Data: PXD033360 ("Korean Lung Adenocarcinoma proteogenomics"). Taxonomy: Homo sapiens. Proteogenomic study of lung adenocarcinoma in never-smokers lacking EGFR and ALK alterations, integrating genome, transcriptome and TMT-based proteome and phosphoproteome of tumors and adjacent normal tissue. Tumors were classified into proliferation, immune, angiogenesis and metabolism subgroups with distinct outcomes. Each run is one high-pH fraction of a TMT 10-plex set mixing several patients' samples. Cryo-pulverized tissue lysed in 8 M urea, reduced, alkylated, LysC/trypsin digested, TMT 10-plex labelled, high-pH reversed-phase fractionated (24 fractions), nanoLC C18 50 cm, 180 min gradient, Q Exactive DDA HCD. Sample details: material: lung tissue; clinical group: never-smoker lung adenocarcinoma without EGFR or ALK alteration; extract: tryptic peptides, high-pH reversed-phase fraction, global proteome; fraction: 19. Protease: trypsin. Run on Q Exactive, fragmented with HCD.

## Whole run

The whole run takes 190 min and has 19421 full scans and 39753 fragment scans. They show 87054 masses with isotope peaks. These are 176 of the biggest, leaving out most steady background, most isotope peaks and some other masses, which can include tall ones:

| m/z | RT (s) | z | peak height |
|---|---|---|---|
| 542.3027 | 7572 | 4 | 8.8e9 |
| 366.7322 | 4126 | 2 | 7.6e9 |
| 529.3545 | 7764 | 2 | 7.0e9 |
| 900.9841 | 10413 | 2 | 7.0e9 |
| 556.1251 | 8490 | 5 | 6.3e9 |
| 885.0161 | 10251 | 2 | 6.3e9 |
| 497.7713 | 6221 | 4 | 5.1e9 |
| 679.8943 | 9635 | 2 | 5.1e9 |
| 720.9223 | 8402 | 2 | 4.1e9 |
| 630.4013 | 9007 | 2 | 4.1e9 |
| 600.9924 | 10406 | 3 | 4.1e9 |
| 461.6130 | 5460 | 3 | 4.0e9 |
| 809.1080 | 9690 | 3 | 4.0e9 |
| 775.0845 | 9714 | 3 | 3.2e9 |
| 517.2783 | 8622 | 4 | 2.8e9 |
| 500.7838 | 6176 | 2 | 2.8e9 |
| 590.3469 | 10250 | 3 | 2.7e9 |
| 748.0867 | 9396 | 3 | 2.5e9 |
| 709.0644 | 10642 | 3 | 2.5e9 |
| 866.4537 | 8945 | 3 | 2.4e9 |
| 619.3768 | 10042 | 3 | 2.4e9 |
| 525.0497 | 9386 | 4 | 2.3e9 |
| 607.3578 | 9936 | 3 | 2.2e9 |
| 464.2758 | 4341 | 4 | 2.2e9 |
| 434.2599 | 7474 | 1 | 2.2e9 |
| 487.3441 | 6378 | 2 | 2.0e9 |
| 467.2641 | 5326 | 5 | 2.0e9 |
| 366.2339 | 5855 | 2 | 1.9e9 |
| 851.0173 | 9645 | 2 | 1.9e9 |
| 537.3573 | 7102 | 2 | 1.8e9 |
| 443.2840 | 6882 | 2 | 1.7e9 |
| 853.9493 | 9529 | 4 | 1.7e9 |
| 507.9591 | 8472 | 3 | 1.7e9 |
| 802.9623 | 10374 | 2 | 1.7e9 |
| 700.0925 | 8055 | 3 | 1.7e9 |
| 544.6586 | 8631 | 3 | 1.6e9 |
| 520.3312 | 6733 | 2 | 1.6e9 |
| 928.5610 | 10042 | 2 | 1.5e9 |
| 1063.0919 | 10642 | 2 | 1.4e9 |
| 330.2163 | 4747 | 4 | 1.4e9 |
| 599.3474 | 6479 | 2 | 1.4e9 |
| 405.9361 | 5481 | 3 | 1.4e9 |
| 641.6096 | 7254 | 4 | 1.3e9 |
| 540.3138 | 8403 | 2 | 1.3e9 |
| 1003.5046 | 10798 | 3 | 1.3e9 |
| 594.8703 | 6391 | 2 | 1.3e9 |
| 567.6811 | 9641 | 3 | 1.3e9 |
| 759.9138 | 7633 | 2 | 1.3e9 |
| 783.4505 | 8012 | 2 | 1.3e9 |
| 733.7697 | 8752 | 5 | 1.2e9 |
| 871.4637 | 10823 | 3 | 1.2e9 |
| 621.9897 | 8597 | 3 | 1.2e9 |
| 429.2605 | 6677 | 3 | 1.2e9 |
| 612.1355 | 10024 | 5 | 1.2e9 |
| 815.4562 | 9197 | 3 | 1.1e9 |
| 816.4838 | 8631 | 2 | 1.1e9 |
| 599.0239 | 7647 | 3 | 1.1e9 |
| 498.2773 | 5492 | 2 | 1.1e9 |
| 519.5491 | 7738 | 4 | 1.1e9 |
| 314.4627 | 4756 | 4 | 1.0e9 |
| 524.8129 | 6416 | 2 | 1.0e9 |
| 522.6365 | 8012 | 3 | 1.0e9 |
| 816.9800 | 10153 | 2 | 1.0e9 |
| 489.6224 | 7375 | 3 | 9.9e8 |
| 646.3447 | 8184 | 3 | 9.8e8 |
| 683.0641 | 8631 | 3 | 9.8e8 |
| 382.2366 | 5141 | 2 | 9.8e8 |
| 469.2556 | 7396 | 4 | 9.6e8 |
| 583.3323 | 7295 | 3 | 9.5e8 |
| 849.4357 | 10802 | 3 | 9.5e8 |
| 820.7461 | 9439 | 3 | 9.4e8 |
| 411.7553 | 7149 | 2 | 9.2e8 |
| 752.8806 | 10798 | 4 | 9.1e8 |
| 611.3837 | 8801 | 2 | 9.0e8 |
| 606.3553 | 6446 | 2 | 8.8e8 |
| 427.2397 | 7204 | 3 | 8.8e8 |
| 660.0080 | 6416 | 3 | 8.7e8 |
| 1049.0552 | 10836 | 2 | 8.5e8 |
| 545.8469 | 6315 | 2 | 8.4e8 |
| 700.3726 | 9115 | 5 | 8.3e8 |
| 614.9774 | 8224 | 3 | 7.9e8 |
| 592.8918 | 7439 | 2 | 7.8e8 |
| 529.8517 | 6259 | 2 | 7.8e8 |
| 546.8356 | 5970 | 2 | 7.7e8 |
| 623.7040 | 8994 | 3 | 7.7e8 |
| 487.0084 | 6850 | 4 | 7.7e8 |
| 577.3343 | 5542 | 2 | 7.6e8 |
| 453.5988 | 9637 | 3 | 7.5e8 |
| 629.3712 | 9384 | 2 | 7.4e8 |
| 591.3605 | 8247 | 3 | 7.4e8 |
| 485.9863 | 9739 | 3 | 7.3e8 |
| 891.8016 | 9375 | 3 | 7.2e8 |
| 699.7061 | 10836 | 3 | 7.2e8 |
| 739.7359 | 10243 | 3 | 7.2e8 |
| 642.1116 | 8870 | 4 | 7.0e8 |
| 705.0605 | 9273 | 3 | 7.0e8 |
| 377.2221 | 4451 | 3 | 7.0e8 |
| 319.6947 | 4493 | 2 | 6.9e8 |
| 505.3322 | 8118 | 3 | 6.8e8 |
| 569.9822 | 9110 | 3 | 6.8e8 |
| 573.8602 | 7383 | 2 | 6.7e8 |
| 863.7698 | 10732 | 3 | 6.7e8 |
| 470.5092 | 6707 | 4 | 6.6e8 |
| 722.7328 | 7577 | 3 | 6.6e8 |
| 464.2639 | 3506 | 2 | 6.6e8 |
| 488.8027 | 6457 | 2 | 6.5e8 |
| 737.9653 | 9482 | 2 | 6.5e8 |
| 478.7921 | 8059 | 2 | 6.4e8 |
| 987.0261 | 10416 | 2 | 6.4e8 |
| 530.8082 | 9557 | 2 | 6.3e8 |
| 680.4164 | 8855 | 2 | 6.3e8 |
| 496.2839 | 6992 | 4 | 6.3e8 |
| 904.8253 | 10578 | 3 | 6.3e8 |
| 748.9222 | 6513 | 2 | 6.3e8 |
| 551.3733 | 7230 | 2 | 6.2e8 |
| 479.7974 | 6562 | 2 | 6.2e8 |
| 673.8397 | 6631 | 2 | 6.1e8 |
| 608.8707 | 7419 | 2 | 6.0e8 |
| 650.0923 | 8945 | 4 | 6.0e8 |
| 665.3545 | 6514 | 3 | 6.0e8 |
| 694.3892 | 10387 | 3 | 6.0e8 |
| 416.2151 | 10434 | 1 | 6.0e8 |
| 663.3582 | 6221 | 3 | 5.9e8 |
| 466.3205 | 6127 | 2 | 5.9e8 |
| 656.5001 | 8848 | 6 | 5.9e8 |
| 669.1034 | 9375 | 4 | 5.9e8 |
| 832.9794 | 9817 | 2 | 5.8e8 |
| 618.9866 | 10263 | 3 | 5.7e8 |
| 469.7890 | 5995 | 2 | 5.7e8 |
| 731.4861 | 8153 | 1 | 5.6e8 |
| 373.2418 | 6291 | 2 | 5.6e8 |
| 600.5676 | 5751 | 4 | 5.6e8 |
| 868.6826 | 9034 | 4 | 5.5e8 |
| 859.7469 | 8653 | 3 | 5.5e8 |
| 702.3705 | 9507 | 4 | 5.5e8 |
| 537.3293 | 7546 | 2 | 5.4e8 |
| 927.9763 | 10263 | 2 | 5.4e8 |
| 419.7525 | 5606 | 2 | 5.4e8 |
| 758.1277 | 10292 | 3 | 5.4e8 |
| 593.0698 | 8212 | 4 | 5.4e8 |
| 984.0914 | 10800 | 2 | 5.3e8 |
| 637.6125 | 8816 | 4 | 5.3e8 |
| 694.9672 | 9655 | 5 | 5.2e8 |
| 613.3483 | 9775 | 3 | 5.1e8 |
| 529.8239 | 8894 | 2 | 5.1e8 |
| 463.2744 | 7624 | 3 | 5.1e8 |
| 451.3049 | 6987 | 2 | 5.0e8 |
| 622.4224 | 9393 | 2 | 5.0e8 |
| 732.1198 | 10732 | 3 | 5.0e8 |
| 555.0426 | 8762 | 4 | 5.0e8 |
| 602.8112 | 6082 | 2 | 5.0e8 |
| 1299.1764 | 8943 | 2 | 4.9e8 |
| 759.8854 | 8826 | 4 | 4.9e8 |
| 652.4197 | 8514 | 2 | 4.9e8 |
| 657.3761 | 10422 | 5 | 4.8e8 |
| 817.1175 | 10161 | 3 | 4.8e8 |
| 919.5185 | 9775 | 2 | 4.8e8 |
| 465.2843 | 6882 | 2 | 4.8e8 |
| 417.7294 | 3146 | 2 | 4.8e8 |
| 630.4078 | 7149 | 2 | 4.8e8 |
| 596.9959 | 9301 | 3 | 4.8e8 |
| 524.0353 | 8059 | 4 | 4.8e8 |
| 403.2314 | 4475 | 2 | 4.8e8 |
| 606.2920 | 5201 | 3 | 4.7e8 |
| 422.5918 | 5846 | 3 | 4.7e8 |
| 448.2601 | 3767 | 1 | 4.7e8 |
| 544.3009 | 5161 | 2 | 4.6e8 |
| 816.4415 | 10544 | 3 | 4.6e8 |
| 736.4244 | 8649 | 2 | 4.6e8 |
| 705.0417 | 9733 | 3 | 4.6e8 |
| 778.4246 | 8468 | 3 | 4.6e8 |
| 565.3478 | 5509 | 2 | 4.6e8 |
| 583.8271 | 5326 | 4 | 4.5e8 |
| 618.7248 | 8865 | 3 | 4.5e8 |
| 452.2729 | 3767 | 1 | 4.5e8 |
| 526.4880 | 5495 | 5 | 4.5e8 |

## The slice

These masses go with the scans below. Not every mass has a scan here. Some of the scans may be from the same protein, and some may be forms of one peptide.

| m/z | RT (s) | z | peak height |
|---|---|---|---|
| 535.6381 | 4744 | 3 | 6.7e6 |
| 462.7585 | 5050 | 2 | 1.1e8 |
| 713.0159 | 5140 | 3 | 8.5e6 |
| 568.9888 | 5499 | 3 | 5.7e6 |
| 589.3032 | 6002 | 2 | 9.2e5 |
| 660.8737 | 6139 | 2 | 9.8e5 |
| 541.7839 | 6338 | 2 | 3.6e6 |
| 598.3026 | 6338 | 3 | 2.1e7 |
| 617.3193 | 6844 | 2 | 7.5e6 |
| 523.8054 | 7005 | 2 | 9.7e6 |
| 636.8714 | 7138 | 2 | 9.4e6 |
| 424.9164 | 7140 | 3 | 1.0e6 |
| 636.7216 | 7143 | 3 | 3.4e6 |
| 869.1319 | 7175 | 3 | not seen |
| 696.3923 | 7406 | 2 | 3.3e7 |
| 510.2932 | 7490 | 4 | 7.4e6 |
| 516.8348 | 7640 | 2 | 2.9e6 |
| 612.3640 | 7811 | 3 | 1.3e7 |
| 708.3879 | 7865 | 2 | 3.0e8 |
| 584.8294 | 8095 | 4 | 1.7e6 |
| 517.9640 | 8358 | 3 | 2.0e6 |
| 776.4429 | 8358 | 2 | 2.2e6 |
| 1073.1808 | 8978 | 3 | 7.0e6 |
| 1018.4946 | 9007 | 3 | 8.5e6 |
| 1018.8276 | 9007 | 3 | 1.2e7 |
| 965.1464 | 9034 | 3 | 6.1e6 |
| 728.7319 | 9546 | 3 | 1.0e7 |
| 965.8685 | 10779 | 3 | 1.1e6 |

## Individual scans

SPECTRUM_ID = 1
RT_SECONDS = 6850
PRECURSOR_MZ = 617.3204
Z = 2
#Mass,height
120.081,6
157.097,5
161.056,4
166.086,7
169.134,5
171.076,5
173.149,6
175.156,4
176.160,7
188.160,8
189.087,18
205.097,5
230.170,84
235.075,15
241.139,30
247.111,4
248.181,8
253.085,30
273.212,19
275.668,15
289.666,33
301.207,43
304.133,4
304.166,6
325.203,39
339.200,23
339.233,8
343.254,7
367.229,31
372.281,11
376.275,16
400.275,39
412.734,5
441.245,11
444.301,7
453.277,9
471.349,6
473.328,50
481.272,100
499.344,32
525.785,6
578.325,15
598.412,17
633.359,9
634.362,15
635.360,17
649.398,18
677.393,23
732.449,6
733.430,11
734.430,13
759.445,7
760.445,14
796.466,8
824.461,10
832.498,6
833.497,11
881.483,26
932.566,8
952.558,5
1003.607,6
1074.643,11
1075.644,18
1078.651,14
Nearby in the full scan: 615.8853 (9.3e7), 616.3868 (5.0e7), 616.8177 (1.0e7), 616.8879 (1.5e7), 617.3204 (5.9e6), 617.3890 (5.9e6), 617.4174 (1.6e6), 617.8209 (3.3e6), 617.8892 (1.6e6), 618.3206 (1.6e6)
ID: not identified

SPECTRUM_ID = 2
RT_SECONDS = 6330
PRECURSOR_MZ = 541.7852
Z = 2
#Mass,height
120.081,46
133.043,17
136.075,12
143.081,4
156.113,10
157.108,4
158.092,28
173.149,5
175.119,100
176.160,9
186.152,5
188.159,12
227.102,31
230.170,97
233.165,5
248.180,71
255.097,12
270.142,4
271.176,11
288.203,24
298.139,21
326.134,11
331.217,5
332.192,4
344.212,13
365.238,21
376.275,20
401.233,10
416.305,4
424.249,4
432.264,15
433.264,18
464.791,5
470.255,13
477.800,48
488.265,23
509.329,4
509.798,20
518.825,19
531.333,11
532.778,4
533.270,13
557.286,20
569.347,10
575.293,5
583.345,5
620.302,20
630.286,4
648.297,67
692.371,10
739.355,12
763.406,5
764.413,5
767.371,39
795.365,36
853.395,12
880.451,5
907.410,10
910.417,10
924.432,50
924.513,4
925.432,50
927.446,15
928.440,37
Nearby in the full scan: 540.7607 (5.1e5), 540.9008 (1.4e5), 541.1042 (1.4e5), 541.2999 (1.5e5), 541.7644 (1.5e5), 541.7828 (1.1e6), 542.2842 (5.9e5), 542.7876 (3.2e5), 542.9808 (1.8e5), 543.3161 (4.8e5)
ID: [TMT6plex]-NGSC[Carbamidomethyl]FLR
Estimated confidence: 0.99
From: Probable phospholipid-transporting ATPase IIA (ATP9A, O75110)
Marked peaks: 175.12 (y1); 230.17 (whole tag); 648.30 (b4); 120.08 (immonium F); 767.37 (a5); 795.37 (b5); 158.09 (y1-NH3); 288.20 (y2); 488.27 (b3); 620.30 (a4); 133.04 (immonium C(cam)); 344.21 (b1); 533.27 (parent-NH3++); 470.26 (b3-H2O); 739.36 (y6); 271.18 (y2-NH3); 401.23 (b2); 157.11 (y1-H2O); 630.29 (b4-H2O); 532.78 (parent-H2O++)

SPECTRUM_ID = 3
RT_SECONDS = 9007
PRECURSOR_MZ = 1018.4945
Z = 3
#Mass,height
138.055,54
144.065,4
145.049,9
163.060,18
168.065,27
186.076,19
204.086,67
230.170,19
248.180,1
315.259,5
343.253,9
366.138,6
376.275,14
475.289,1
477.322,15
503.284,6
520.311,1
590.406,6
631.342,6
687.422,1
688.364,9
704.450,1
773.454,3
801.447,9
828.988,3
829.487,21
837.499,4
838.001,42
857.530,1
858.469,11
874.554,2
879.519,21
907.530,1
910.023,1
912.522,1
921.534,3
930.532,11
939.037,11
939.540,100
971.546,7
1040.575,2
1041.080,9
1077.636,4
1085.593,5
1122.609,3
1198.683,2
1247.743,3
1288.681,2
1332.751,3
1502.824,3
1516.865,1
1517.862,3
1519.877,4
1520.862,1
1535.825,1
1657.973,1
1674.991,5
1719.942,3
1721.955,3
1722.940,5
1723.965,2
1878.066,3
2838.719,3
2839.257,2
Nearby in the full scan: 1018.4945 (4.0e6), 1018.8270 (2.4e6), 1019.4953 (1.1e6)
ID: [TMT6plex]-LC[Carbamidomethyl]QGLGLN[Glycan:HexNAc2Hex6]LTK[TMT6plex]
Estimated confidence: 0.90
From: L-amino-acid oxidase (IL4I1, Q96RQ9)
Marked peaks: 939.54 (Y1++); 204.09 (HexNAc); 138.06 (HexNAc fragment); 838.00 (Y0++); 168.07 (HexNAc-2H2O); 230.17 (whole tag); 186.08 (HexNAc-H2O); 477.32 (y2); 376.28 (y1); 858.47 (b6); 688.36 (b4); 1041.08 (Y2++); 801.45 (b5); 343.25 (b1); 971.55 (b7); 590.41 (y3); 503.28 (b2); 631.34 (b3); 366.14 (HexHexNAc); 1085.59 (b8); 1674.99 (Y0); 315.26 (a1); 144.07 (HexNAc fragment); 1878.07 (Y1); 773.45 (a5); 1332.75 (y10); 874.55 (y6); 1198.68 (b9); 704.45 (y4); 687.42 (y4-NH3); 857.53 (y6-NH3); 475.29 (a2)

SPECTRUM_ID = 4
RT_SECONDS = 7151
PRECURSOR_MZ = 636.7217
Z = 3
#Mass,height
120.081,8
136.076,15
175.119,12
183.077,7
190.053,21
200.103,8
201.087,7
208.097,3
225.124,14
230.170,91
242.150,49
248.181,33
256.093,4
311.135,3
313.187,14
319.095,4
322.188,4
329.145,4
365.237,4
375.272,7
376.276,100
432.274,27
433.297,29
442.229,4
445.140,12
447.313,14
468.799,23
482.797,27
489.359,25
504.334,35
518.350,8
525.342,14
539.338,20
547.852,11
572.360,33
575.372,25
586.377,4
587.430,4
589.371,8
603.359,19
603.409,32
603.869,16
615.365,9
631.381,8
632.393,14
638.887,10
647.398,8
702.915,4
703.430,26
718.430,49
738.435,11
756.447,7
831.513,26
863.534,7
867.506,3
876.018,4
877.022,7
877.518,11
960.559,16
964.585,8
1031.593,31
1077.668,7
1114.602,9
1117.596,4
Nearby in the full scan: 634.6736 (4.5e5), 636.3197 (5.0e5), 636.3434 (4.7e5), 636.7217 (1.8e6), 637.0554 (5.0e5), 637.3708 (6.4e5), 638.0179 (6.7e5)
ID: [TMT6plex]-K[TMT6plex]FETLQAQAGK[TMT6plex]
Estimated confidence: 0.99
From: Keratin, type II cytoskeletal 7 (KRT7, P08729) (or a close relative)
Marked peaks: 376.28 (y1); 230.17 (whole tag); 504.33 (y3); 433.30 (y2); 482.80 (b4++); 432.27 (b3++); 703.43 (y5); 539.34 (b5++); 632.39 (y4); 313.19 (int. LQA); 738.44 (b9++); 638.89 (b7++); 615.37 (y4-NH3); 964.59 (b4); 120.08 (immonium F); 1077.67 (b5); 863.53 (b3); 587.43 (b1); 702.92 (b8++)

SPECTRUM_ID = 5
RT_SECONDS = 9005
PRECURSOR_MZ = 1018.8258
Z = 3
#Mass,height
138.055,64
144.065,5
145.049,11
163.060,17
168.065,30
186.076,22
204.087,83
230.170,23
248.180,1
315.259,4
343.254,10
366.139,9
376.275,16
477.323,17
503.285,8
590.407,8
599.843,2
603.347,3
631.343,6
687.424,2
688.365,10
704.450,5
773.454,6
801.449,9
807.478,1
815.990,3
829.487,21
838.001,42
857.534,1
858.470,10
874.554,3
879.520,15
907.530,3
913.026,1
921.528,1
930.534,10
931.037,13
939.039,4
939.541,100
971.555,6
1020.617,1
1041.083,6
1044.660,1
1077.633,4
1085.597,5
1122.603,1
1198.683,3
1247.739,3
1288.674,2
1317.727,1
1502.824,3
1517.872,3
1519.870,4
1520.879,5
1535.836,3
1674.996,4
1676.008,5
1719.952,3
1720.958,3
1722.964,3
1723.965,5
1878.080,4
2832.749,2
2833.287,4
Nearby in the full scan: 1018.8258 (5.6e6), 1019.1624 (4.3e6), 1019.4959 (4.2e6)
ID: [TMT6plex]-LC[Carbamidomethyl]QGLGLN[Glycan:HexNAc2Hex6]LTK[TMT6plex] via the M+1 peak
Estimated confidence: 0.90
From: L-amino-acid oxidase (IL4I1, Q96RQ9)
Marked peaks: 939.54 (Y1++); 204.09 (HexNAc); 138.06 (HexNAc fragment); 838.00 (Y0++); 168.07 (HexNAc-2H2O); 230.17 (whole tag); 186.08 (HexNAc-H2O); 477.32 (y2); 376.28 (y1); 858.47 (b6); 688.37 (b4); 343.25 (b1); 366.14 (HexHexNAc); 801.45 (b5); 590.41 (y3); 503.29 (b2); 1041.08 (Y2++); 971.56 (b7); 631.34 (b3); 773.45 (a5); 144.07 (HexNAc fragment); 1085.60 (b8); 1676.01 (Y0 M+1); 704.45 (y4); 315.26 (a1); 1675.00 (Y0); 1878.08 (Y1); 603.35 (a3); 1198.68 (b9); 874.55 (y6); 687.42 (y4-NH3); 857.53 (y6-NH3); 1044.66 (y8)

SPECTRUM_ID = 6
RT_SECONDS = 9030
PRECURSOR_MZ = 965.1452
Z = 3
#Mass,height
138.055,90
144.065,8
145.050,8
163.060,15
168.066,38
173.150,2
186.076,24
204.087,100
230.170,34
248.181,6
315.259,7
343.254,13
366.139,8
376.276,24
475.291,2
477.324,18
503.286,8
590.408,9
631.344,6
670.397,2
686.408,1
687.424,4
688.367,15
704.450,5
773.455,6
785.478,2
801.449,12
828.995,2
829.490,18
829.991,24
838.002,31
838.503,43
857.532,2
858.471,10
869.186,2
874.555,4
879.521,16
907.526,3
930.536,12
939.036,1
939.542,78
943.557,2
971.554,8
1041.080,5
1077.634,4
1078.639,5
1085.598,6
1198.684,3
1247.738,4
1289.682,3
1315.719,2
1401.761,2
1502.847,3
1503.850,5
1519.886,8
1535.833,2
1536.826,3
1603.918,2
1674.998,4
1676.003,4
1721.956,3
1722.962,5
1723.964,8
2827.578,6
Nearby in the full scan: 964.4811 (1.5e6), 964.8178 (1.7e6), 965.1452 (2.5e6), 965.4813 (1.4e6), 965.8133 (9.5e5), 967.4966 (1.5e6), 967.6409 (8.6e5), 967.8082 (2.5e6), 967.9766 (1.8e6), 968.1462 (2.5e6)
ID: [TMT6plex]-LC[Carbamidomethyl]QGLGLN[Glycan:HexNAc2Hex5]LTK[TMT6plex] via the M+2 peak
Estimated confidence: 0.90
From: L-amino-acid oxidase (IL4I1, Q96RQ9)
Marked peaks: 204.09 (HexNAc); 138.06 (HexNAc fragment); 939.54 (Y1++); 838.50 (Y0++ M+1); 168.07 (HexNAc-2H2O); 230.17 (whole tag); 838.00 (Y0++); 186.08 (HexNAc-H2O); 376.28 (y1); 477.32 (y2); 688.37 (b4); 343.25 (b1); 801.45 (b5); 858.47 (b6); 590.41 (y3); 144.07 (HexNAc fragment); 366.14 (HexHexNAc); 971.55 (b7); 503.29 (b2); 315.26 (a1); 773.46 (a5); 631.34 (b3); 1085.60 (b8); 704.45 (y4); 1041.08 (Y2++); 874.56 (y6); 1676.00 (Y0 M+1); 687.42 (y4-NH3); 1675.00 (Y0); 1198.68 (b9); 1315.72 (y10-NH3); 475.29 (a2); 857.53 (y6-NH3); 943.56 (a7)

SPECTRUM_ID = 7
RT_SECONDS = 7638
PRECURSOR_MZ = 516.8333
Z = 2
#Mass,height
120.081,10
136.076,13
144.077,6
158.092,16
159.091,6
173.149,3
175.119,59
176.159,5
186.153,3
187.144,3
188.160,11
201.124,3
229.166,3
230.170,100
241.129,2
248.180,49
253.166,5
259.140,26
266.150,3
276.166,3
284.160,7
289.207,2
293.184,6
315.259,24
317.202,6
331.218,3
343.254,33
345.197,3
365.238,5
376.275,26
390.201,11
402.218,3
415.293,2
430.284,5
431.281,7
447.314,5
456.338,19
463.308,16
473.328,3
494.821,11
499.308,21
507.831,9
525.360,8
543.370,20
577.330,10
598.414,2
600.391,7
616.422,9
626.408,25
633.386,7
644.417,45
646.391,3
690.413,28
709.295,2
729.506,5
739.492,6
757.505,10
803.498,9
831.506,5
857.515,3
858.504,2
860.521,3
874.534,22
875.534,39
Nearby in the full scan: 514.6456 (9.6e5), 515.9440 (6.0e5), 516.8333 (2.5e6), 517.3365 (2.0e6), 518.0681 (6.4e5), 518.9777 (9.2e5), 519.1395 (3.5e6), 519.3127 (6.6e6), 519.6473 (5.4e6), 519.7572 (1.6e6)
ID: [TMT6plex]-IISTITR
Estimated confidence: 0.85
Other contenders: [TMT6plex]-LLSTLTR 0.10
From: Calsyntenin-1 (CLSTN1, O94985) (or a close relative)
Marked peaks for the first candidate: 230.17 (whole tag); 175.12 (y1); 644.42 (b4); 343.25 (b1); 690.41 (y6); 259.14 (y2-NH3); 626.41 (b4-H2O); 315.26 (a1); 543.37 (b3); 456.34 (b2); 158.09 (y1-NH3); 757.51 (b5); 577.33 (y5); 507.83 (parent-H2O++); 616.42 (a4); 525.36 (b3-H2O); 739.49 (b5-H2O); 729.51 (a5); 201.12 (int. IS); 276.17 (y2)

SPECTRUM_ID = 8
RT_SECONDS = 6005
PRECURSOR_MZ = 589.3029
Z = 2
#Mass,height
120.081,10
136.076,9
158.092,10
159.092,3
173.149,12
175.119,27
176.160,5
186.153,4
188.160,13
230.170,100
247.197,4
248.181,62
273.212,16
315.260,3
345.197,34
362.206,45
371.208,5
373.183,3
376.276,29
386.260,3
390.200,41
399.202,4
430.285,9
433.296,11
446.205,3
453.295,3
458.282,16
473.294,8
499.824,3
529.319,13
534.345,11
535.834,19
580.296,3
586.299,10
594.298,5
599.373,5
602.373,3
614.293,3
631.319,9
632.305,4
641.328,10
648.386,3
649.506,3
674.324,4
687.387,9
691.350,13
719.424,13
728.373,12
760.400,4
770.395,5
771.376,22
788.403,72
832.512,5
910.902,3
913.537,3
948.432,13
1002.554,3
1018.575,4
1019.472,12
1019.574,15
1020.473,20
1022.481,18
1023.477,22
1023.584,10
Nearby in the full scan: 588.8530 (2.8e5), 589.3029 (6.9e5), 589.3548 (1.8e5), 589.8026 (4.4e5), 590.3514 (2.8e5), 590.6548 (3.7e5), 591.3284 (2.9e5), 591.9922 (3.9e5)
ID: [TMT6plex]-C[Carbamidomethyl]PPGFSGAR
Estimated confidence: 0.99
From: Neurogenic locus notch homolog protein 2 (NOTCH2, Q04721)
Marked peaks: 230.17 (whole tag); 362.21 (a1); 390.20 (b1); 175.12 (y1); 771.38 (y8-NH3); 691.35 (y7); 158.09 (y1-NH3); 641.33 (b4); 120.08 (immonium F); 594.30 (y6); 399.20 (int. PPGF); 674.32 (y7-NH3); 446.21 (int. PGFSG); 580.30 (parent-H2O++); 373.18 (y4-NH3)
Another precursor seems to contribute: [TMT6plex]-DLANTGK[TMT6plex], 2+, precursor 588.85. Ions: 376.28 (y1); 433.30 (y2); 458.28 (b2); 529.32 (b3); 534.35 (y3); 648.39 (y4); 719.42 (y5); 832.51 (y6)

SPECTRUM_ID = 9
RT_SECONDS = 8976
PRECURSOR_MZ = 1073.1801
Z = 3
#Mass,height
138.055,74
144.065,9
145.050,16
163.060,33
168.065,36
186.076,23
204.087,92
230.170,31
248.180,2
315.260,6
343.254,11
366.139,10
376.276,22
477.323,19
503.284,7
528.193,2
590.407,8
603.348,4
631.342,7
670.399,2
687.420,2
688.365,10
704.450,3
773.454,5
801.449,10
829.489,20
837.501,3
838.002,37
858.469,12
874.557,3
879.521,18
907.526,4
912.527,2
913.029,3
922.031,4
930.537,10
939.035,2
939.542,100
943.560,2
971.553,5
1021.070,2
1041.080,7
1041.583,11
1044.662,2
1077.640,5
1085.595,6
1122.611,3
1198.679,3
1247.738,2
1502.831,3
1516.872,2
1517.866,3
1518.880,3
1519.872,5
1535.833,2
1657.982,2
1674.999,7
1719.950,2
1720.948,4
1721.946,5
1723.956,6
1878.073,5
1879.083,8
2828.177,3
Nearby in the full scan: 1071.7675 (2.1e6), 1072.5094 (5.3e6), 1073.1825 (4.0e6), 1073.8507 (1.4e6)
ID: [TMT6plex]-LC[Carbamidomethyl]QGLGLN[Glycan:HexNAc2Hex7]LTK[TMT6plex] via the M+2 peak
Estimated confidence: 0.90
From: L-amino-acid oxidase (IL4I1, Q96RQ9)
Marked peaks: 939.54 (Y1++); 204.09 (HexNAc); 138.06 (HexNAc fragment); 838.00 (Y0++); 168.07 (HexNAc-2H2O); 230.17 (whole tag); 186.08 (HexNAc-H2O); 376.28 (y1); 477.32 (y2); 858.47 (b6); 1041.58 (Y2++ M+1); 343.25 (b1); 801.45 (b5); 688.37 (b4); 366.14 (HexHexNAc); 144.07 (HexNAc fragment); 590.41 (y3); 1879.08 (Y1 M+1); 631.34 (b3); 1675.00 (Y0); 503.28 (b2); 1041.08 (Y2++); 1085.60 (b8); 315.26 (a1); 773.45 (a5); 1878.07 (Y1); 971.55 (b7); 603.35 (a3); 1198.68 (b9); 704.45 (y4); 874.56 (y6); 687.42 (y4-NH3); 943.56 (a7); 528.19 (Hex2HexNAc); 1044.66 (y8)

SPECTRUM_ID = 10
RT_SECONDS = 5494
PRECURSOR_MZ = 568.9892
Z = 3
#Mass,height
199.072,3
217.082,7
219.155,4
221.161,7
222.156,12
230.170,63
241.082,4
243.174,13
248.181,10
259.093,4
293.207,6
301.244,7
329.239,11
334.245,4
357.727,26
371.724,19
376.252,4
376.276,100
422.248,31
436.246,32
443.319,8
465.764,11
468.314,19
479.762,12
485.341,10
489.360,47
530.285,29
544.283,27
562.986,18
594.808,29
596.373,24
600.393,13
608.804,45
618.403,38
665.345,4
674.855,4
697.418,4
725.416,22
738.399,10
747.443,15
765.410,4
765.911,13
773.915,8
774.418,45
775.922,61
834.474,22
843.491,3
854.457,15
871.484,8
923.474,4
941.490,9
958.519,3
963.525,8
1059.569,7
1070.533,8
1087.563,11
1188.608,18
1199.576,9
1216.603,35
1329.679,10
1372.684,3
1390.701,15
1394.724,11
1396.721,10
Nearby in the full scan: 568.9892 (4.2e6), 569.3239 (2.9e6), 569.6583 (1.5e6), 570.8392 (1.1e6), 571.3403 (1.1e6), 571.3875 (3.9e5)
ID: [TMT6plex]-VRQEESEQ[Deamidated]IK[TMT6plex]
Estimated confidence: 0.99
From: Keratin, type II cytoskeletal 7 (KRT7, P08729) (or a close relative)
Marked peaks: 376.28 (y1); 230.17 (whole tag); 489.36 (y2); 608.80 (b8++); 618.40 (y3); 1216.60 (b8); 436.25 (b5++); 544.28 (b7++); 596.37 (b3-NH3); 834.47 (y5); 725.42 (b4-NH3); 371.72 (b4++); 468.31 (b2-NH3); 562.99 (parent-H2O+++); 1188.61 (a8); 747.44 (y4); 854.46 (b5-NH3); 243.17 (b2++); 600.39 (y3-H2O); 479.76 (b6++); 329.24 (b1); 1087.56 (b7); 485.34 (b2); 1329.68 (b9); 941.49 (b6-NH3); 1199.58 (b8-NH3); 963.53 (y6); 1070.53 (b7-NH3); 871.48 (b5); 1059.57 (a7); 301.24 (a1); 217.08 (int. ES); 259.09 (int. EE); 241.08 (int. EE-H2O); 665.35 (b9++); 958.52 (b6); 199.07 (int. ES-H2O); 843.49 (a5)

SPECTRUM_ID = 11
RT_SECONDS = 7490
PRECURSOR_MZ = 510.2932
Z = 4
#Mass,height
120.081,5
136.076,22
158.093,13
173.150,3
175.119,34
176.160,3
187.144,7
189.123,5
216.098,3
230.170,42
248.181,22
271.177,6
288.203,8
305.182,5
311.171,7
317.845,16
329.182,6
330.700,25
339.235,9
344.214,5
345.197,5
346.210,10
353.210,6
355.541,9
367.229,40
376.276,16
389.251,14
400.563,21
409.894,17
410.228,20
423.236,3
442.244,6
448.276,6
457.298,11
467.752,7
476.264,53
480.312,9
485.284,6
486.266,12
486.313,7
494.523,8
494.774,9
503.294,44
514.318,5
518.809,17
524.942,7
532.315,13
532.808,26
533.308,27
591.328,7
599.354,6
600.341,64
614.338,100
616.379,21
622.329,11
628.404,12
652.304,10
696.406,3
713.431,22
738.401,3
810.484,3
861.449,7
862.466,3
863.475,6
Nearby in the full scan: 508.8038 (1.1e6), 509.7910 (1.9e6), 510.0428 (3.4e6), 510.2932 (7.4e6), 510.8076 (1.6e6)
ID: [TMT6plex]-HLEEGRLYPPLNTIR via the M+1 peak
Estimated confidence: 0.99
From: NADP-dependent malic enzyme (ME1, P48163)
Marked peaks: 614.34 (b8++); 476.26 (b6++); 503.29 (y4); 230.17 (whole tag); 367.23 (b1); 175.12 (y1); 533.31 (b7++ M+1); 532.81 (b7++); 713.43 (y6); 136.08 (immonium Y); 616.38 (y5); 410.23 (b8+++ M+1); 409.89 (b8+++); 317.85 (b6+++); 389.25 (y3); 158.09 (y1-NH3); 486.27 (y4-NH3); 339.24 (a1); 480.31 (b2); 355.54 (b7+++); 288.20 (y2); 311.17 (int. LNT-H2O); 467.75 (b6-NH3++); 329.18 (int. LNT); 485.28 (y4-H2O); 599.35 (y5-NH3); 442.24 (b9+++); 271.18 (y2-NH3); 305.18 (b3++); 216.10 (int. NT); 696.41 (y6-NH3); 738.40 (b4); 810.48 (y7)

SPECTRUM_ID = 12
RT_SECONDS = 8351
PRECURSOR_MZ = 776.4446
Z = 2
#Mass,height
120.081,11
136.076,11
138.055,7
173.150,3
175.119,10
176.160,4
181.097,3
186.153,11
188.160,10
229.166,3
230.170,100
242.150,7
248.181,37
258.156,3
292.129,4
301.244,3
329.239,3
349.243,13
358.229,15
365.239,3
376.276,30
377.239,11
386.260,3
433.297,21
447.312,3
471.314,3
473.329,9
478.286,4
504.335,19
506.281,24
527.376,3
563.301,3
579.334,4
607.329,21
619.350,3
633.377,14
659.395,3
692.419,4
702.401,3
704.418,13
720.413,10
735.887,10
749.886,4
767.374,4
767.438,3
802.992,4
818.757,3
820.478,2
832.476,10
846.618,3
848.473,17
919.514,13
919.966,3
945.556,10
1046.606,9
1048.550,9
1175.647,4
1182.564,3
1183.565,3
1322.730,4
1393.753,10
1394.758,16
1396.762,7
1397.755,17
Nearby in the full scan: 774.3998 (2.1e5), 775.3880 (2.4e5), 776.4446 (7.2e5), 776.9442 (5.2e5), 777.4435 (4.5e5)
Compared with scan 4, this peptide measures about 356.27 Da lighter. Shared peaks include scan 4's y1, y2 and y3.
ID: [TMT6plex]-FETLQAQ[Deamidated]AGK[TMT6plex]
Estimated confidence: 0.99
From: Keratin, type II cytoskeletal 7 (KRT7, P08729) (or a close relative)
Marked peaks: 230.17 (whole tag); 376.28 (y1); 506.28 (b2); 607.33 (b3); 433.30 (y2); 504.34 (y3); 848.47 (b5); 633.38 (y4); 704.42 (y5); 919.51 (b6); 349.24 (a1); 377.24 (b1); 120.08 (immonium F); 720.41 (b4); 945.56 (y7); 832.48 (y6); 1046.61 (y8); 1048.55 (b7); 242.15 (int. LQ); 579.33 (a3); 1175.65 (y9); 692.42 (a4); 478.29 (a2); 702.40 (b4-H2O); 767.44 (parent-H2O++); 820.48 (a5)

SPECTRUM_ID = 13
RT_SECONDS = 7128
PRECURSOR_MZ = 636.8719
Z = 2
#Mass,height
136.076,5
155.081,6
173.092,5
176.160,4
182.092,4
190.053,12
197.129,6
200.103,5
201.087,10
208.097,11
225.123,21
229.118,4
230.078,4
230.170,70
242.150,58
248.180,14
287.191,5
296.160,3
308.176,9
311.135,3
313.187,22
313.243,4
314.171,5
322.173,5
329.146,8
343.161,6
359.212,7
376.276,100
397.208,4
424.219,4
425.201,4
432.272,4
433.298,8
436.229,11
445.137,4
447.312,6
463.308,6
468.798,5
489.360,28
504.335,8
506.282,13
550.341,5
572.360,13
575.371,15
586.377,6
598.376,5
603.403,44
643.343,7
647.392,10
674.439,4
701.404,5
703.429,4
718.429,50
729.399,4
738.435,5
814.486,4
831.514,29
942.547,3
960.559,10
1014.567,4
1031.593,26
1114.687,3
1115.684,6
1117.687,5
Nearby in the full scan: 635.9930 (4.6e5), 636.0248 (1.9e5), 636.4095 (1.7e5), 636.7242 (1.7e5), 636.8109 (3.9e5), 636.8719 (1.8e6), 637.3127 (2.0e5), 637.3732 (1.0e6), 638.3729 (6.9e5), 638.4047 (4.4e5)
ID: LQAEIDNIK[TMT6plex]
Estimated confidence: 0.99
From: Keratin, type II cytoskeletal 7 (KRT7, P08729) (or a close relative)
Marked peaks: 376.28 (y1); 230.17 (whole tag); 242.15 (b2); 718.43 (y4); 603.40 (y3); 831.51 (y5); 489.36 (y2); 1031.59 (y7); 313.19 (b3); 225.12 (b2-NH3); 960.56 (y6); 201.09 (int. AE); 329.15 (int. QAE); 343.16 (int. IDN); 586.38 (y3-NH3); 701.40 (y4-NH3); 200.10 (int. QA); 173.09 (int. AE-CO); 314.17 (int. AEI); 814.49 (y5-NH3); 425.20 (b4-NH3); 230.08 (int. DN); 1014.57 (y7-NH3); 424.22 (b4-H2O); 229.12 (int. ID); 311.14 (int. QAE-H2O); 942.55 (y6-H2O); 296.16 (b3-NH3)

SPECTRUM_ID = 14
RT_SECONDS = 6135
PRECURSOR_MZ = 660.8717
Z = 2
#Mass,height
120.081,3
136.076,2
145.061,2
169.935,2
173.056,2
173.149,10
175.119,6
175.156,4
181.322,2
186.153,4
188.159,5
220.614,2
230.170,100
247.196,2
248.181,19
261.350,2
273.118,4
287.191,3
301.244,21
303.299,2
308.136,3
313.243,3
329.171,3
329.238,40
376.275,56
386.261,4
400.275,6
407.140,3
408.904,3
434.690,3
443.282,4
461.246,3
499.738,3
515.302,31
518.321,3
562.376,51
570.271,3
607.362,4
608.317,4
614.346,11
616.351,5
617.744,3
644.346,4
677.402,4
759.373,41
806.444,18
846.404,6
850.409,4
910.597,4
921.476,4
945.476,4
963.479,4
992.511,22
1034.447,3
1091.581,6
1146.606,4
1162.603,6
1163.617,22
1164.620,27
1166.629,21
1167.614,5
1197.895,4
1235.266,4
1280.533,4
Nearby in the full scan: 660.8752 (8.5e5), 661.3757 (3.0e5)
ID: [TMT6plex]-VADEDSVK[TMT6plex]
Estimated confidence: 0.99
From: Terminal nucleotidyltransferase 4B (TENT4B, Q8NDF8)
Marked peaks: 230.17 (whole tag); 376.28 (y1); 562.38 (y3); 759.37 (b5); 329.24 (b1); 515.30 (b3); 992.51 (y7); 301.24 (a1); 806.44 (y5); 400.28 (b2); 846.40 (b6); 616.35 (a4); 921.48 (y6); 644.35 (b4); 677.40 (y4); 945.48 (b7)

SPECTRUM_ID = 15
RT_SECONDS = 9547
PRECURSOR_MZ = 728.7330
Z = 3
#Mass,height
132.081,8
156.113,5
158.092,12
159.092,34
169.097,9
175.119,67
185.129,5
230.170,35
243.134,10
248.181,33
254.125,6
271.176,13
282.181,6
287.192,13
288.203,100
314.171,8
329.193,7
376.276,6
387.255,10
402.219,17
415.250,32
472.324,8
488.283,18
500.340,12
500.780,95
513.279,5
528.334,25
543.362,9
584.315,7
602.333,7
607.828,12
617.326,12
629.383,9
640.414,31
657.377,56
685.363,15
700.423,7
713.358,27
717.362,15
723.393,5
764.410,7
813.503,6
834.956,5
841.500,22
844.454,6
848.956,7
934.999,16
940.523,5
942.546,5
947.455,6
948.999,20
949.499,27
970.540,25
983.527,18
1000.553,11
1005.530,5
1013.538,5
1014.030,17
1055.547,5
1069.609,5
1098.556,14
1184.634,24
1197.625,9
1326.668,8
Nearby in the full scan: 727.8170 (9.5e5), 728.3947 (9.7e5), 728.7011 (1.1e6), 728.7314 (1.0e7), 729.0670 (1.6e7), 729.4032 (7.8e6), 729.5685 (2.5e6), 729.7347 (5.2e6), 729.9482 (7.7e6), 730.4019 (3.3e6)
ID: [TMT6plex]-GQLEALQ[Deamidated]VDGGRLEAELR
Estimated confidence: 0.99
From: Keratin, type II cytoskeletal 7 (KRT7, P08729) (or a close relative)
Marked peaks: 288.20 (y2); 500.78 (y9++); 175.12 (y1); 657.38 (b4); 230.17 (whole tag); 415.25 (b2); 949.50 (y17++); 528.33 (b3); 970.54 (b7); 1184.63 (b9); 841.50 (b6); 949.00 (b16++); 983.53 (y9-NH3); 488.28 (y4); 1098.56 (y10-NH3); 271.18 (y2-NH3); 287.19 (b1); 607.83 (y11++); 500.34 (a3); 617.33 (y5); 158.09 (y1-NH3); 1000.55 (y9); 243.13 (int. LE); 387.26 (a2); 629.38 (a4); 1197.63 (y11-NH3); 314.17 (int. LEA); 1326.67 (y12-NH3); 848.96 (b14++); 764.41 (y14++); 813.50 (a6); 1005.53 (b17++); 1069.61 (b8); 942.55 (a7); 185.13 (int. AL)

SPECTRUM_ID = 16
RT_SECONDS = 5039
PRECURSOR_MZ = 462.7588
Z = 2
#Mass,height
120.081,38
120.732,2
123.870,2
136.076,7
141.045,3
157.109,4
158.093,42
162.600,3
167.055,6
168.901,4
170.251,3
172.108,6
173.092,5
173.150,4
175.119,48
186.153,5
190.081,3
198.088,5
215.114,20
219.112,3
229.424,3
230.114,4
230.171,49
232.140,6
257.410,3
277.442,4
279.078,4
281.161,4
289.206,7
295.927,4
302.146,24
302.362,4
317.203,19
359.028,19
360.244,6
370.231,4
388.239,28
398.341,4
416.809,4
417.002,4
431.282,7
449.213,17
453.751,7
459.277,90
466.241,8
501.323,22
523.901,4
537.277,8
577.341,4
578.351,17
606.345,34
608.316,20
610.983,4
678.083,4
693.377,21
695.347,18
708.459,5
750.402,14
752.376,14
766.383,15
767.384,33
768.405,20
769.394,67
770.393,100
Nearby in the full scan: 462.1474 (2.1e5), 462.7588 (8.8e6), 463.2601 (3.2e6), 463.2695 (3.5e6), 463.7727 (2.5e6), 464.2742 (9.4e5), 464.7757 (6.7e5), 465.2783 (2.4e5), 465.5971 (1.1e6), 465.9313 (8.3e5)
ID: [TMT6plex]-SAAFSGR
Estimated confidence: 0.99
From: Keratin, type II cytoskeletal 7 (KRT7, P08729) (or a close relative)
Marked peaks: 459.28 (b3); 230.17 (whole tag); 175.12 (y1); 158.09 (y1-NH3); 120.08 (immonium F); 606.35 (b4); 388.24 (b2); 302.15 (y3-NH3); 693.38 (b5); 215.11 (y2-NH3); 608.32 (y6); 317.20 (b1); 578.35 (a4); 449.21 (y4-NH3); 750.40 (b6); 466.24 (y4); 537.28 (y5); 431.28 (a3); 289.21 (a1); 453.75 (parent-H2O++); 360.24 (a2); 232.14 (y2); 157.11 (y1-H2O); 370.23 (b2-H2O); 219.11 (int. AF)

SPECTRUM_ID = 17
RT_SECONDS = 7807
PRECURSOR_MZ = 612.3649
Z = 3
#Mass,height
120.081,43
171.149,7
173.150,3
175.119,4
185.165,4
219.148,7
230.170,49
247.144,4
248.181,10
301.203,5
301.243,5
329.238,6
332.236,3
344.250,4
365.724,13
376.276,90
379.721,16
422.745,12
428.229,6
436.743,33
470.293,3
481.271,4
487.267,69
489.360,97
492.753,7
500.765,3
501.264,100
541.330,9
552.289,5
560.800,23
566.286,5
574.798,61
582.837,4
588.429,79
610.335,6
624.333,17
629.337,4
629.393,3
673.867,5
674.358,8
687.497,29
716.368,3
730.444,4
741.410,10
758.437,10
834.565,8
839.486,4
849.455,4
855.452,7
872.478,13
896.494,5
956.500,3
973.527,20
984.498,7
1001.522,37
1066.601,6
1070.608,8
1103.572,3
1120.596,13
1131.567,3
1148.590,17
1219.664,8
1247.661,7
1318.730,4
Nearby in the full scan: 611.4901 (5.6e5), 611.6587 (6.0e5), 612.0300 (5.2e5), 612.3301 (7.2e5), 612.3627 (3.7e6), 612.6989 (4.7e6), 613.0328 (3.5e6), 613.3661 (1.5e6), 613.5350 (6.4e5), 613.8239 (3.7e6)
ID: [TMT6plex]-RTAAENEFVVLK[TMT6plex]
Estimated confidence: 0.99
From: Keratin, type II cytoskeletal 7 (KRT7, P08729) (or a close relative)
Marked peaks: 501.26 (b7++); 489.36 (y2); 376.28 (y1); 588.43 (y3); 574.80 (b8++); 230.17 (whole tag); 120.08 (immonium F); 1001.52 (b7); 436.74 (b6++); 687.50 (y4); 973.53 (a7); 1148.59 (b8); 624.33 (b9++); 379.72 (b5++); 872.48 (b6); 1120.60 (a8); 758.44 (b5); 741.41 (b5-NH3); 541.33 (b3-NH3); 1219.66 (a9); 834.57 (y5); 984.50 (b7-NH3); 1247.66 (b9); 855.45 (b6-NH3); 219.15 (int. FV-CO); 492.75 (b7-NH3++); 428.23 (b6-NH3++); 673.87 (b10++); 566.29 (b8-NH3++); 344.25 (y4++); 730.44 (a5); 247.14 (int. FV); 1131.57 (b8-NH3); 470.29 (b2-NH3); 629.39 (b4)

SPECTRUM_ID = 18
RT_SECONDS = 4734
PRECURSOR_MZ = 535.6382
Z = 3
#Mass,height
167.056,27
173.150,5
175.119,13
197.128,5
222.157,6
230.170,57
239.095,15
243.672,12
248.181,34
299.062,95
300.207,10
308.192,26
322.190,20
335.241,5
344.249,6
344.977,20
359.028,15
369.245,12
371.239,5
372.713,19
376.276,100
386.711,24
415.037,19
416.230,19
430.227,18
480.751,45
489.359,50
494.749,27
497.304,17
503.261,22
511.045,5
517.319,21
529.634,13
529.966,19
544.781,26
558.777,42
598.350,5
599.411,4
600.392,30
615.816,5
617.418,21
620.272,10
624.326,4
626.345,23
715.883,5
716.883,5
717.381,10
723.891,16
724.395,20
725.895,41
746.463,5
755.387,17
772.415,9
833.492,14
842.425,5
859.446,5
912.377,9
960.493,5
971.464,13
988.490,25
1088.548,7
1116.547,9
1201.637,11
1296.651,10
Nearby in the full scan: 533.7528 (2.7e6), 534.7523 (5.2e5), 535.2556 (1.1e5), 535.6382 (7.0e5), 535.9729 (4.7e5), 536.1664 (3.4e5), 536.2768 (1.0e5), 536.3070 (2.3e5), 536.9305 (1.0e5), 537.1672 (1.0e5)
Compared with scan 10, this peptide measures about 100.05 Da lighter. Recurring here: scan 10's y1 and y2. Moved by the same mass, divided by the ion's charge: scan 10's b8 to 1116.55 (b7 here), b8++ to 558.78 (b7++ here).
ID: [TMT6plex]-RQEESEQIK[TMT6plex]
Estimated confidence: 0.99
From: Keratin, type II cytoskeletal 7 (KRT7, P08729) (or a close relative)
Marked peaks: 376.28 (y1); 230.17 (whole tag); 489.36 (y2); 558.78 (b7++); 600.39 (y3-NH3); 494.75 (b6++); 988.49 (b6); 386.71 (b4++); 626.35 (b3-NH3); 617.42 (y3); 322.19 (b3++); 529.97 (parent-NH3+++); 430.23 (b5++); 755.39 (b4-NH3); 497.30 (b2-NH3); 833.49 (y5); 971.46 (b6-NH3); 529.63 (parent-H2O+++); 1116.55 (b7); 772.42 (b4); 1088.55 (a7); 746.46 (y4); 859.45 (b5); 960.49 (a6); 842.43 (b5-NH3); 599.41 (y3-H2O)

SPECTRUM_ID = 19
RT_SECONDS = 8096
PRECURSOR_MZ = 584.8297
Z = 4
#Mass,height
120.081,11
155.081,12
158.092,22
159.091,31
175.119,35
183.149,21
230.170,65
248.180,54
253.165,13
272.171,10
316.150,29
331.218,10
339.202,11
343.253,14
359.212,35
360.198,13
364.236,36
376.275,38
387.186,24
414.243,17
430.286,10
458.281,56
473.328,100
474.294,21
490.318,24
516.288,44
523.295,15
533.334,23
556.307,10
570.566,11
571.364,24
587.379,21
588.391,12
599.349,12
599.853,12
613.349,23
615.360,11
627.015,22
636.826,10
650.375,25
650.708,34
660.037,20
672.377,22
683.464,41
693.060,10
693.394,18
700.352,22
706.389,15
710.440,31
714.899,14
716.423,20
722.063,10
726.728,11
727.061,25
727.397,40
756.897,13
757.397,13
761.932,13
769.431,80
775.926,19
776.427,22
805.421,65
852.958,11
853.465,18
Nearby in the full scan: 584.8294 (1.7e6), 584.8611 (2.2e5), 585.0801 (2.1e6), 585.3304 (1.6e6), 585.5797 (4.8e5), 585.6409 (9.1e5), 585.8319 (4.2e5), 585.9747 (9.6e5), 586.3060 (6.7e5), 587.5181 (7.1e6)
ID: [TMT6plex]-EVLRPLQC[Carbamidomethyl]WRPGVGVQGR
Estimated confidence: 0.99
From: Sphingosine 1-phosphate receptor 2 (S1PR2, O95136)
Marked peaks: 769.43 (y8); 230.17 (whole tag); 805.42 (y14++); 458.28 (b2); 516.29 (y5); 364.24 (b4++); 175.12 (y1); 359.21 (b1); 710.44 (b4-NH3); 159.09 (immonium W); 571.36 (b3); 533.33 (b7++); 613.35 (b8++); 672.38 (y7); 700.35 (y12++); 158.09 (y1-NH3); 776.43 (b10-NH3++ M+1); 627.02 (y16+++); 660.04 (y17+++); 775.93 (b10-NH3++); 853.47 (b12-NH3++ M+1); 706.39 (b9++); 523.30 (b10+++); 757.40 (y13++ M+1); 360.20 (y3); 756.90 (y13++); 155.08 (int. PG); 615.36 (y6); 852.96 (b12-NH3++); 339.20 (int. PLQ); 556.31 (y10++); 430.29 (a2); 331.22 (a1)

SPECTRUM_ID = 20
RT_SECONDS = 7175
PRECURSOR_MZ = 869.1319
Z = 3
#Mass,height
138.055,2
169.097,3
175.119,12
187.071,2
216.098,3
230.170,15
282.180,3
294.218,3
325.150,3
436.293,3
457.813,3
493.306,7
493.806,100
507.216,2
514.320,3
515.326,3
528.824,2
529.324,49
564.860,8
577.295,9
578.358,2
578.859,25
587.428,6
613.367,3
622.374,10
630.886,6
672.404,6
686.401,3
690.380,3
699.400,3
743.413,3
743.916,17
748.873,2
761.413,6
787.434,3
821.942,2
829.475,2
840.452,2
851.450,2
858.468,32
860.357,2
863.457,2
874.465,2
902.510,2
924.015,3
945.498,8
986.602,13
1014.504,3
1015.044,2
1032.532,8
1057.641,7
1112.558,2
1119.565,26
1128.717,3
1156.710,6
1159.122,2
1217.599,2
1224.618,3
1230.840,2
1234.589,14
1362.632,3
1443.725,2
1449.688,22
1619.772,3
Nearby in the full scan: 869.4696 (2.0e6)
ID: unassigned

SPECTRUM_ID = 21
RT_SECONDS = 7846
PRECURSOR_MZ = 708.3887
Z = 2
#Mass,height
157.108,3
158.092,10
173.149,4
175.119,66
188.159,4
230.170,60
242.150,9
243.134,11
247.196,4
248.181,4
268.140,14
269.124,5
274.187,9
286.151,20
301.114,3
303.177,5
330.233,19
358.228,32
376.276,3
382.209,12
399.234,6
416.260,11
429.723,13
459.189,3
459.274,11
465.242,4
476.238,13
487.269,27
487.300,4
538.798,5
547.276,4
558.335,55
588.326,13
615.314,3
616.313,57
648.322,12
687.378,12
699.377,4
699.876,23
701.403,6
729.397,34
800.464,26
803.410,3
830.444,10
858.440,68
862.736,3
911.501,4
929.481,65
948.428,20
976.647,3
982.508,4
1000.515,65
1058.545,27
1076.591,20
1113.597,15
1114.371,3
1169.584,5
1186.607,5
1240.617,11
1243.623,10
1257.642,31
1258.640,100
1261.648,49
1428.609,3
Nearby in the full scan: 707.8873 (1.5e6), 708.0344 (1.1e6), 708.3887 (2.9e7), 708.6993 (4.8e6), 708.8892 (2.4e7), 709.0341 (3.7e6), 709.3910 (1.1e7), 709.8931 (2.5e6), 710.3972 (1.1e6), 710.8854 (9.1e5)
ID: [TMT6plex]-QEELEAALQR
Estimated confidence: 0.99
From: Keratin, type II cytoskeletal 7 (KRT7, P08729) (or a close relative)
Marked peaks: 858.44 (b5); 175.12 (y1); 929.48 (b6); 1000.52 (b7); 230.17 (whole tag); 616.31 (b3); 558.34 (y5); 729.40 (b4); 358.23 (b1); 1058.55 (y9); 487.27 (b2); 800.46 (y7); 699.88 (parent-NH3++); 286.15 (y2-NH3); 330.23 (a1); 1113.60 (b8); 687.38 (y6); 459.27 (a2); 416.26 (y3); 243.13 (int. EL); 830.44 (a5); 158.09 (y1-NH3); 242.15 (int. LQ); 701.40 (a4); 399.23 (y3-NH3); 303.18 (y2); 699.38 (parent-H2O++); 487.30 (y4); 911.50 (y8-H2O); 982.51 (b7-H2O); 157.11 (y1-H2O)

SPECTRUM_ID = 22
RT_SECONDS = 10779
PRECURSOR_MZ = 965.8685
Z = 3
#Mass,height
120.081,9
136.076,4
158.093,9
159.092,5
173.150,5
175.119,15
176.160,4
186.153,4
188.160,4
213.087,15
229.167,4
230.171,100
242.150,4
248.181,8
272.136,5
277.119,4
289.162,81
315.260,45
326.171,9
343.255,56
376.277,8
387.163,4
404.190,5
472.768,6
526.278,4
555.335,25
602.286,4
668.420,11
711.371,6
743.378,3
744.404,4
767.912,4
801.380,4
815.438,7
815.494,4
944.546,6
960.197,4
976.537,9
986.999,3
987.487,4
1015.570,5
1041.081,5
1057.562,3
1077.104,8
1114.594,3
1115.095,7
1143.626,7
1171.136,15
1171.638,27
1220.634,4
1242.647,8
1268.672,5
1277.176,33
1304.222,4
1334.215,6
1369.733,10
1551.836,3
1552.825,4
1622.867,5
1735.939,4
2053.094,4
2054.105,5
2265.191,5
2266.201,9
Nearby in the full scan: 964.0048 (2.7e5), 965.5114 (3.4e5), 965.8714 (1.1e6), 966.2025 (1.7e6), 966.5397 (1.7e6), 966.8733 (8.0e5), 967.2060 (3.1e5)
ID: [TMT6plex]-LPDIFEAQIAGLRGQLEALQVDGGR
Estimated confidence: 0.99
From: Keratin, type II cytoskeletal 7 (KRT7, P08729) (or a close relative)
Marked peaks: 230.17 (whole tag); 289.16 (y3); 343.26 (b1); 315.26 (a1); 1277.18 (y24++); 1171.64 (y22++ M+1); 555.34 (b3); 175.12 (y1); 1171.14 (y22++); 213.09 (int. PD); 668.42 (b4); 326.17 (int. PDI); 976.54 (y19++); 158.09 (y1-NH3); 120.08 (immonium F); 1242.65 (y12); 1143.63 (b8); 1115.10 (y21++ M+1); 815.44 (y8); 272.14 (y3-NH3); 1015.57 (b7); 1268.67 (y24-NH3++); 1622.87 (y16-NH3); 404.19 (y4); 1041.08 (b17++); 744.40 (y7); 602.29 (int. PDIFE); 815.49 (b5); 1304.22 (b22++); 960.20 (parent-NH3+++); 242.15 (int. QI); 277.12 (int. FE); 1735.94 (y17-NH3); 387.16 (y4-NH3); 1114.59 (y21++); 1551.84 (y15-NH3); 1057.56 (y10)

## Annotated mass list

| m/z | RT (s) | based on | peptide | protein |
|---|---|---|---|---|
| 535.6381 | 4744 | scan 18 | [TMT6plex]-RQEESEQIK[TMT6plex] | KRT7 (or a close relative) |
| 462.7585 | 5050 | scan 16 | [TMT6plex]-SAAFSGR | KRT7 (or a close relative) |
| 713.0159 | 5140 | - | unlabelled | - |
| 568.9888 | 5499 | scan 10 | [TMT6plex]-VRQEESEQ[Deamidated]IK[TMT6plex] | KRT7 (or a close relative) |
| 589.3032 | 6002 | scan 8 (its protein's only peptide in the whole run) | [TMT6plex]-C[Carbamidomethyl]PPGFSGAR | NOTCH2 (rests on one peptide) |
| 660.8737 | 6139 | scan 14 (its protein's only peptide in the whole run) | [TMT6plex]-VADEDSVK[TMT6plex] | TENT4B (rests on one peptide) |
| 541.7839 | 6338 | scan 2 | [TMT6plex]-NGSC[Carbamidomethyl]FLR | ATP9A |
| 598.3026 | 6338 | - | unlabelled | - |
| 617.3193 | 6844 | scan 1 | unlabelled | - |
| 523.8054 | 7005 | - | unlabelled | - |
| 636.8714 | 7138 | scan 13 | LQAEIDNIK[TMT6plex] | KRT7 (or a close relative) |
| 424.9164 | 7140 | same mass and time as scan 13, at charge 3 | LQAEIDNIK[TMT6plex] | KRT7 (or a close relative) |
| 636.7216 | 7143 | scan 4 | [TMT6plex]-K[TMT6plex]FETLQAQAGK[TMT6plex] | KRT7 (or a close relative) |
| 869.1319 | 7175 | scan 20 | unlabelled | - |
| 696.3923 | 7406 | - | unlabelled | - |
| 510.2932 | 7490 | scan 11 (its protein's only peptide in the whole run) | [TMT6plex]-HLEEGRLYPPLNTIR via the M+1 peak | ME1 (rests on one peptide) |
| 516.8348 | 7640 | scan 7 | [TMT6plex]-IISTITR | CLSTN1 (or a close relative) |
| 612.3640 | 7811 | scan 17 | [TMT6plex]-RTAAENEFVVLK[TMT6plex] | KRT7 (or a close relative) |
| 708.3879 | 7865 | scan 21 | [TMT6plex]-QEELEAALQR | KRT7 (or a close relative) |
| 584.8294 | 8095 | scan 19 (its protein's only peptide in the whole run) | [TMT6plex]-EVLRPLQC[Carbamidomethyl]WRPGVGVQGR | S1PR2 (rests on one peptide) |
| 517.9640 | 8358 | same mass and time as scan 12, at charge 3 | [TMT6plex]-FETLQAQ[Deamidated]AGK[TMT6plex] | KRT7 (or a close relative) |
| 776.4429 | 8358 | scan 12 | [TMT6plex]-FETLQAQ[Deamidated]AGK[TMT6plex] | KRT7 (or a close relative) |
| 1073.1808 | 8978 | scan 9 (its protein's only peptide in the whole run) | [TMT6plex]-LC[Carbamidomethyl]QGLGLN[Glycan:HexNAc2Hex7]LTK[TMT6plex] via the M+2 peak | IL4I1 (rests on one peptide) |
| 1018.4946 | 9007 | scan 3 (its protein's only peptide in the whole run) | [TMT6plex]-LC[Carbamidomethyl]QGLGLN[Glycan:HexNAc2Hex6]LTK[TMT6plex] | IL4I1 (rests on one peptide) |
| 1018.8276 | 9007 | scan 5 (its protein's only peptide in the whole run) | [TMT6plex]-LC[Carbamidomethyl]QGLGLN[Glycan:HexNAc2Hex6]LTK[TMT6plex] via the M+1 peak | IL4I1 (rests on one peptide) |
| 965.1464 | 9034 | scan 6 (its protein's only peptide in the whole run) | [TMT6plex]-LC[Carbamidomethyl]QGLGLN[Glycan:HexNAc2Hex5]LTK[TMT6plex] via the M+2 peak | IL4I1 (rests on one peptide) |
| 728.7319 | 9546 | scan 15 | [TMT6plex]-GQLEALQ[Deamidated]VDGGRLEAELR | KRT7 (or a close relative) |
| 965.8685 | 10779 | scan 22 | [TMT6plex]-LPDIFEAQIAGLRGQLEALQVDGGR | KRT7 (or a close relative) |

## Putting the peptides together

- Scans 4, 10, 12, 13, 15, 16, 17, 18, 21 and 22: 10 peptides of Keratin, type II cytoskeletal 7 (KRT7, P08729). These scans cover residues 14-20, 87-96, 137-167, 187-198, 286-296, 318-326 and 354-363 of its 469 residues. 1 of the peptides could also come from a close relative.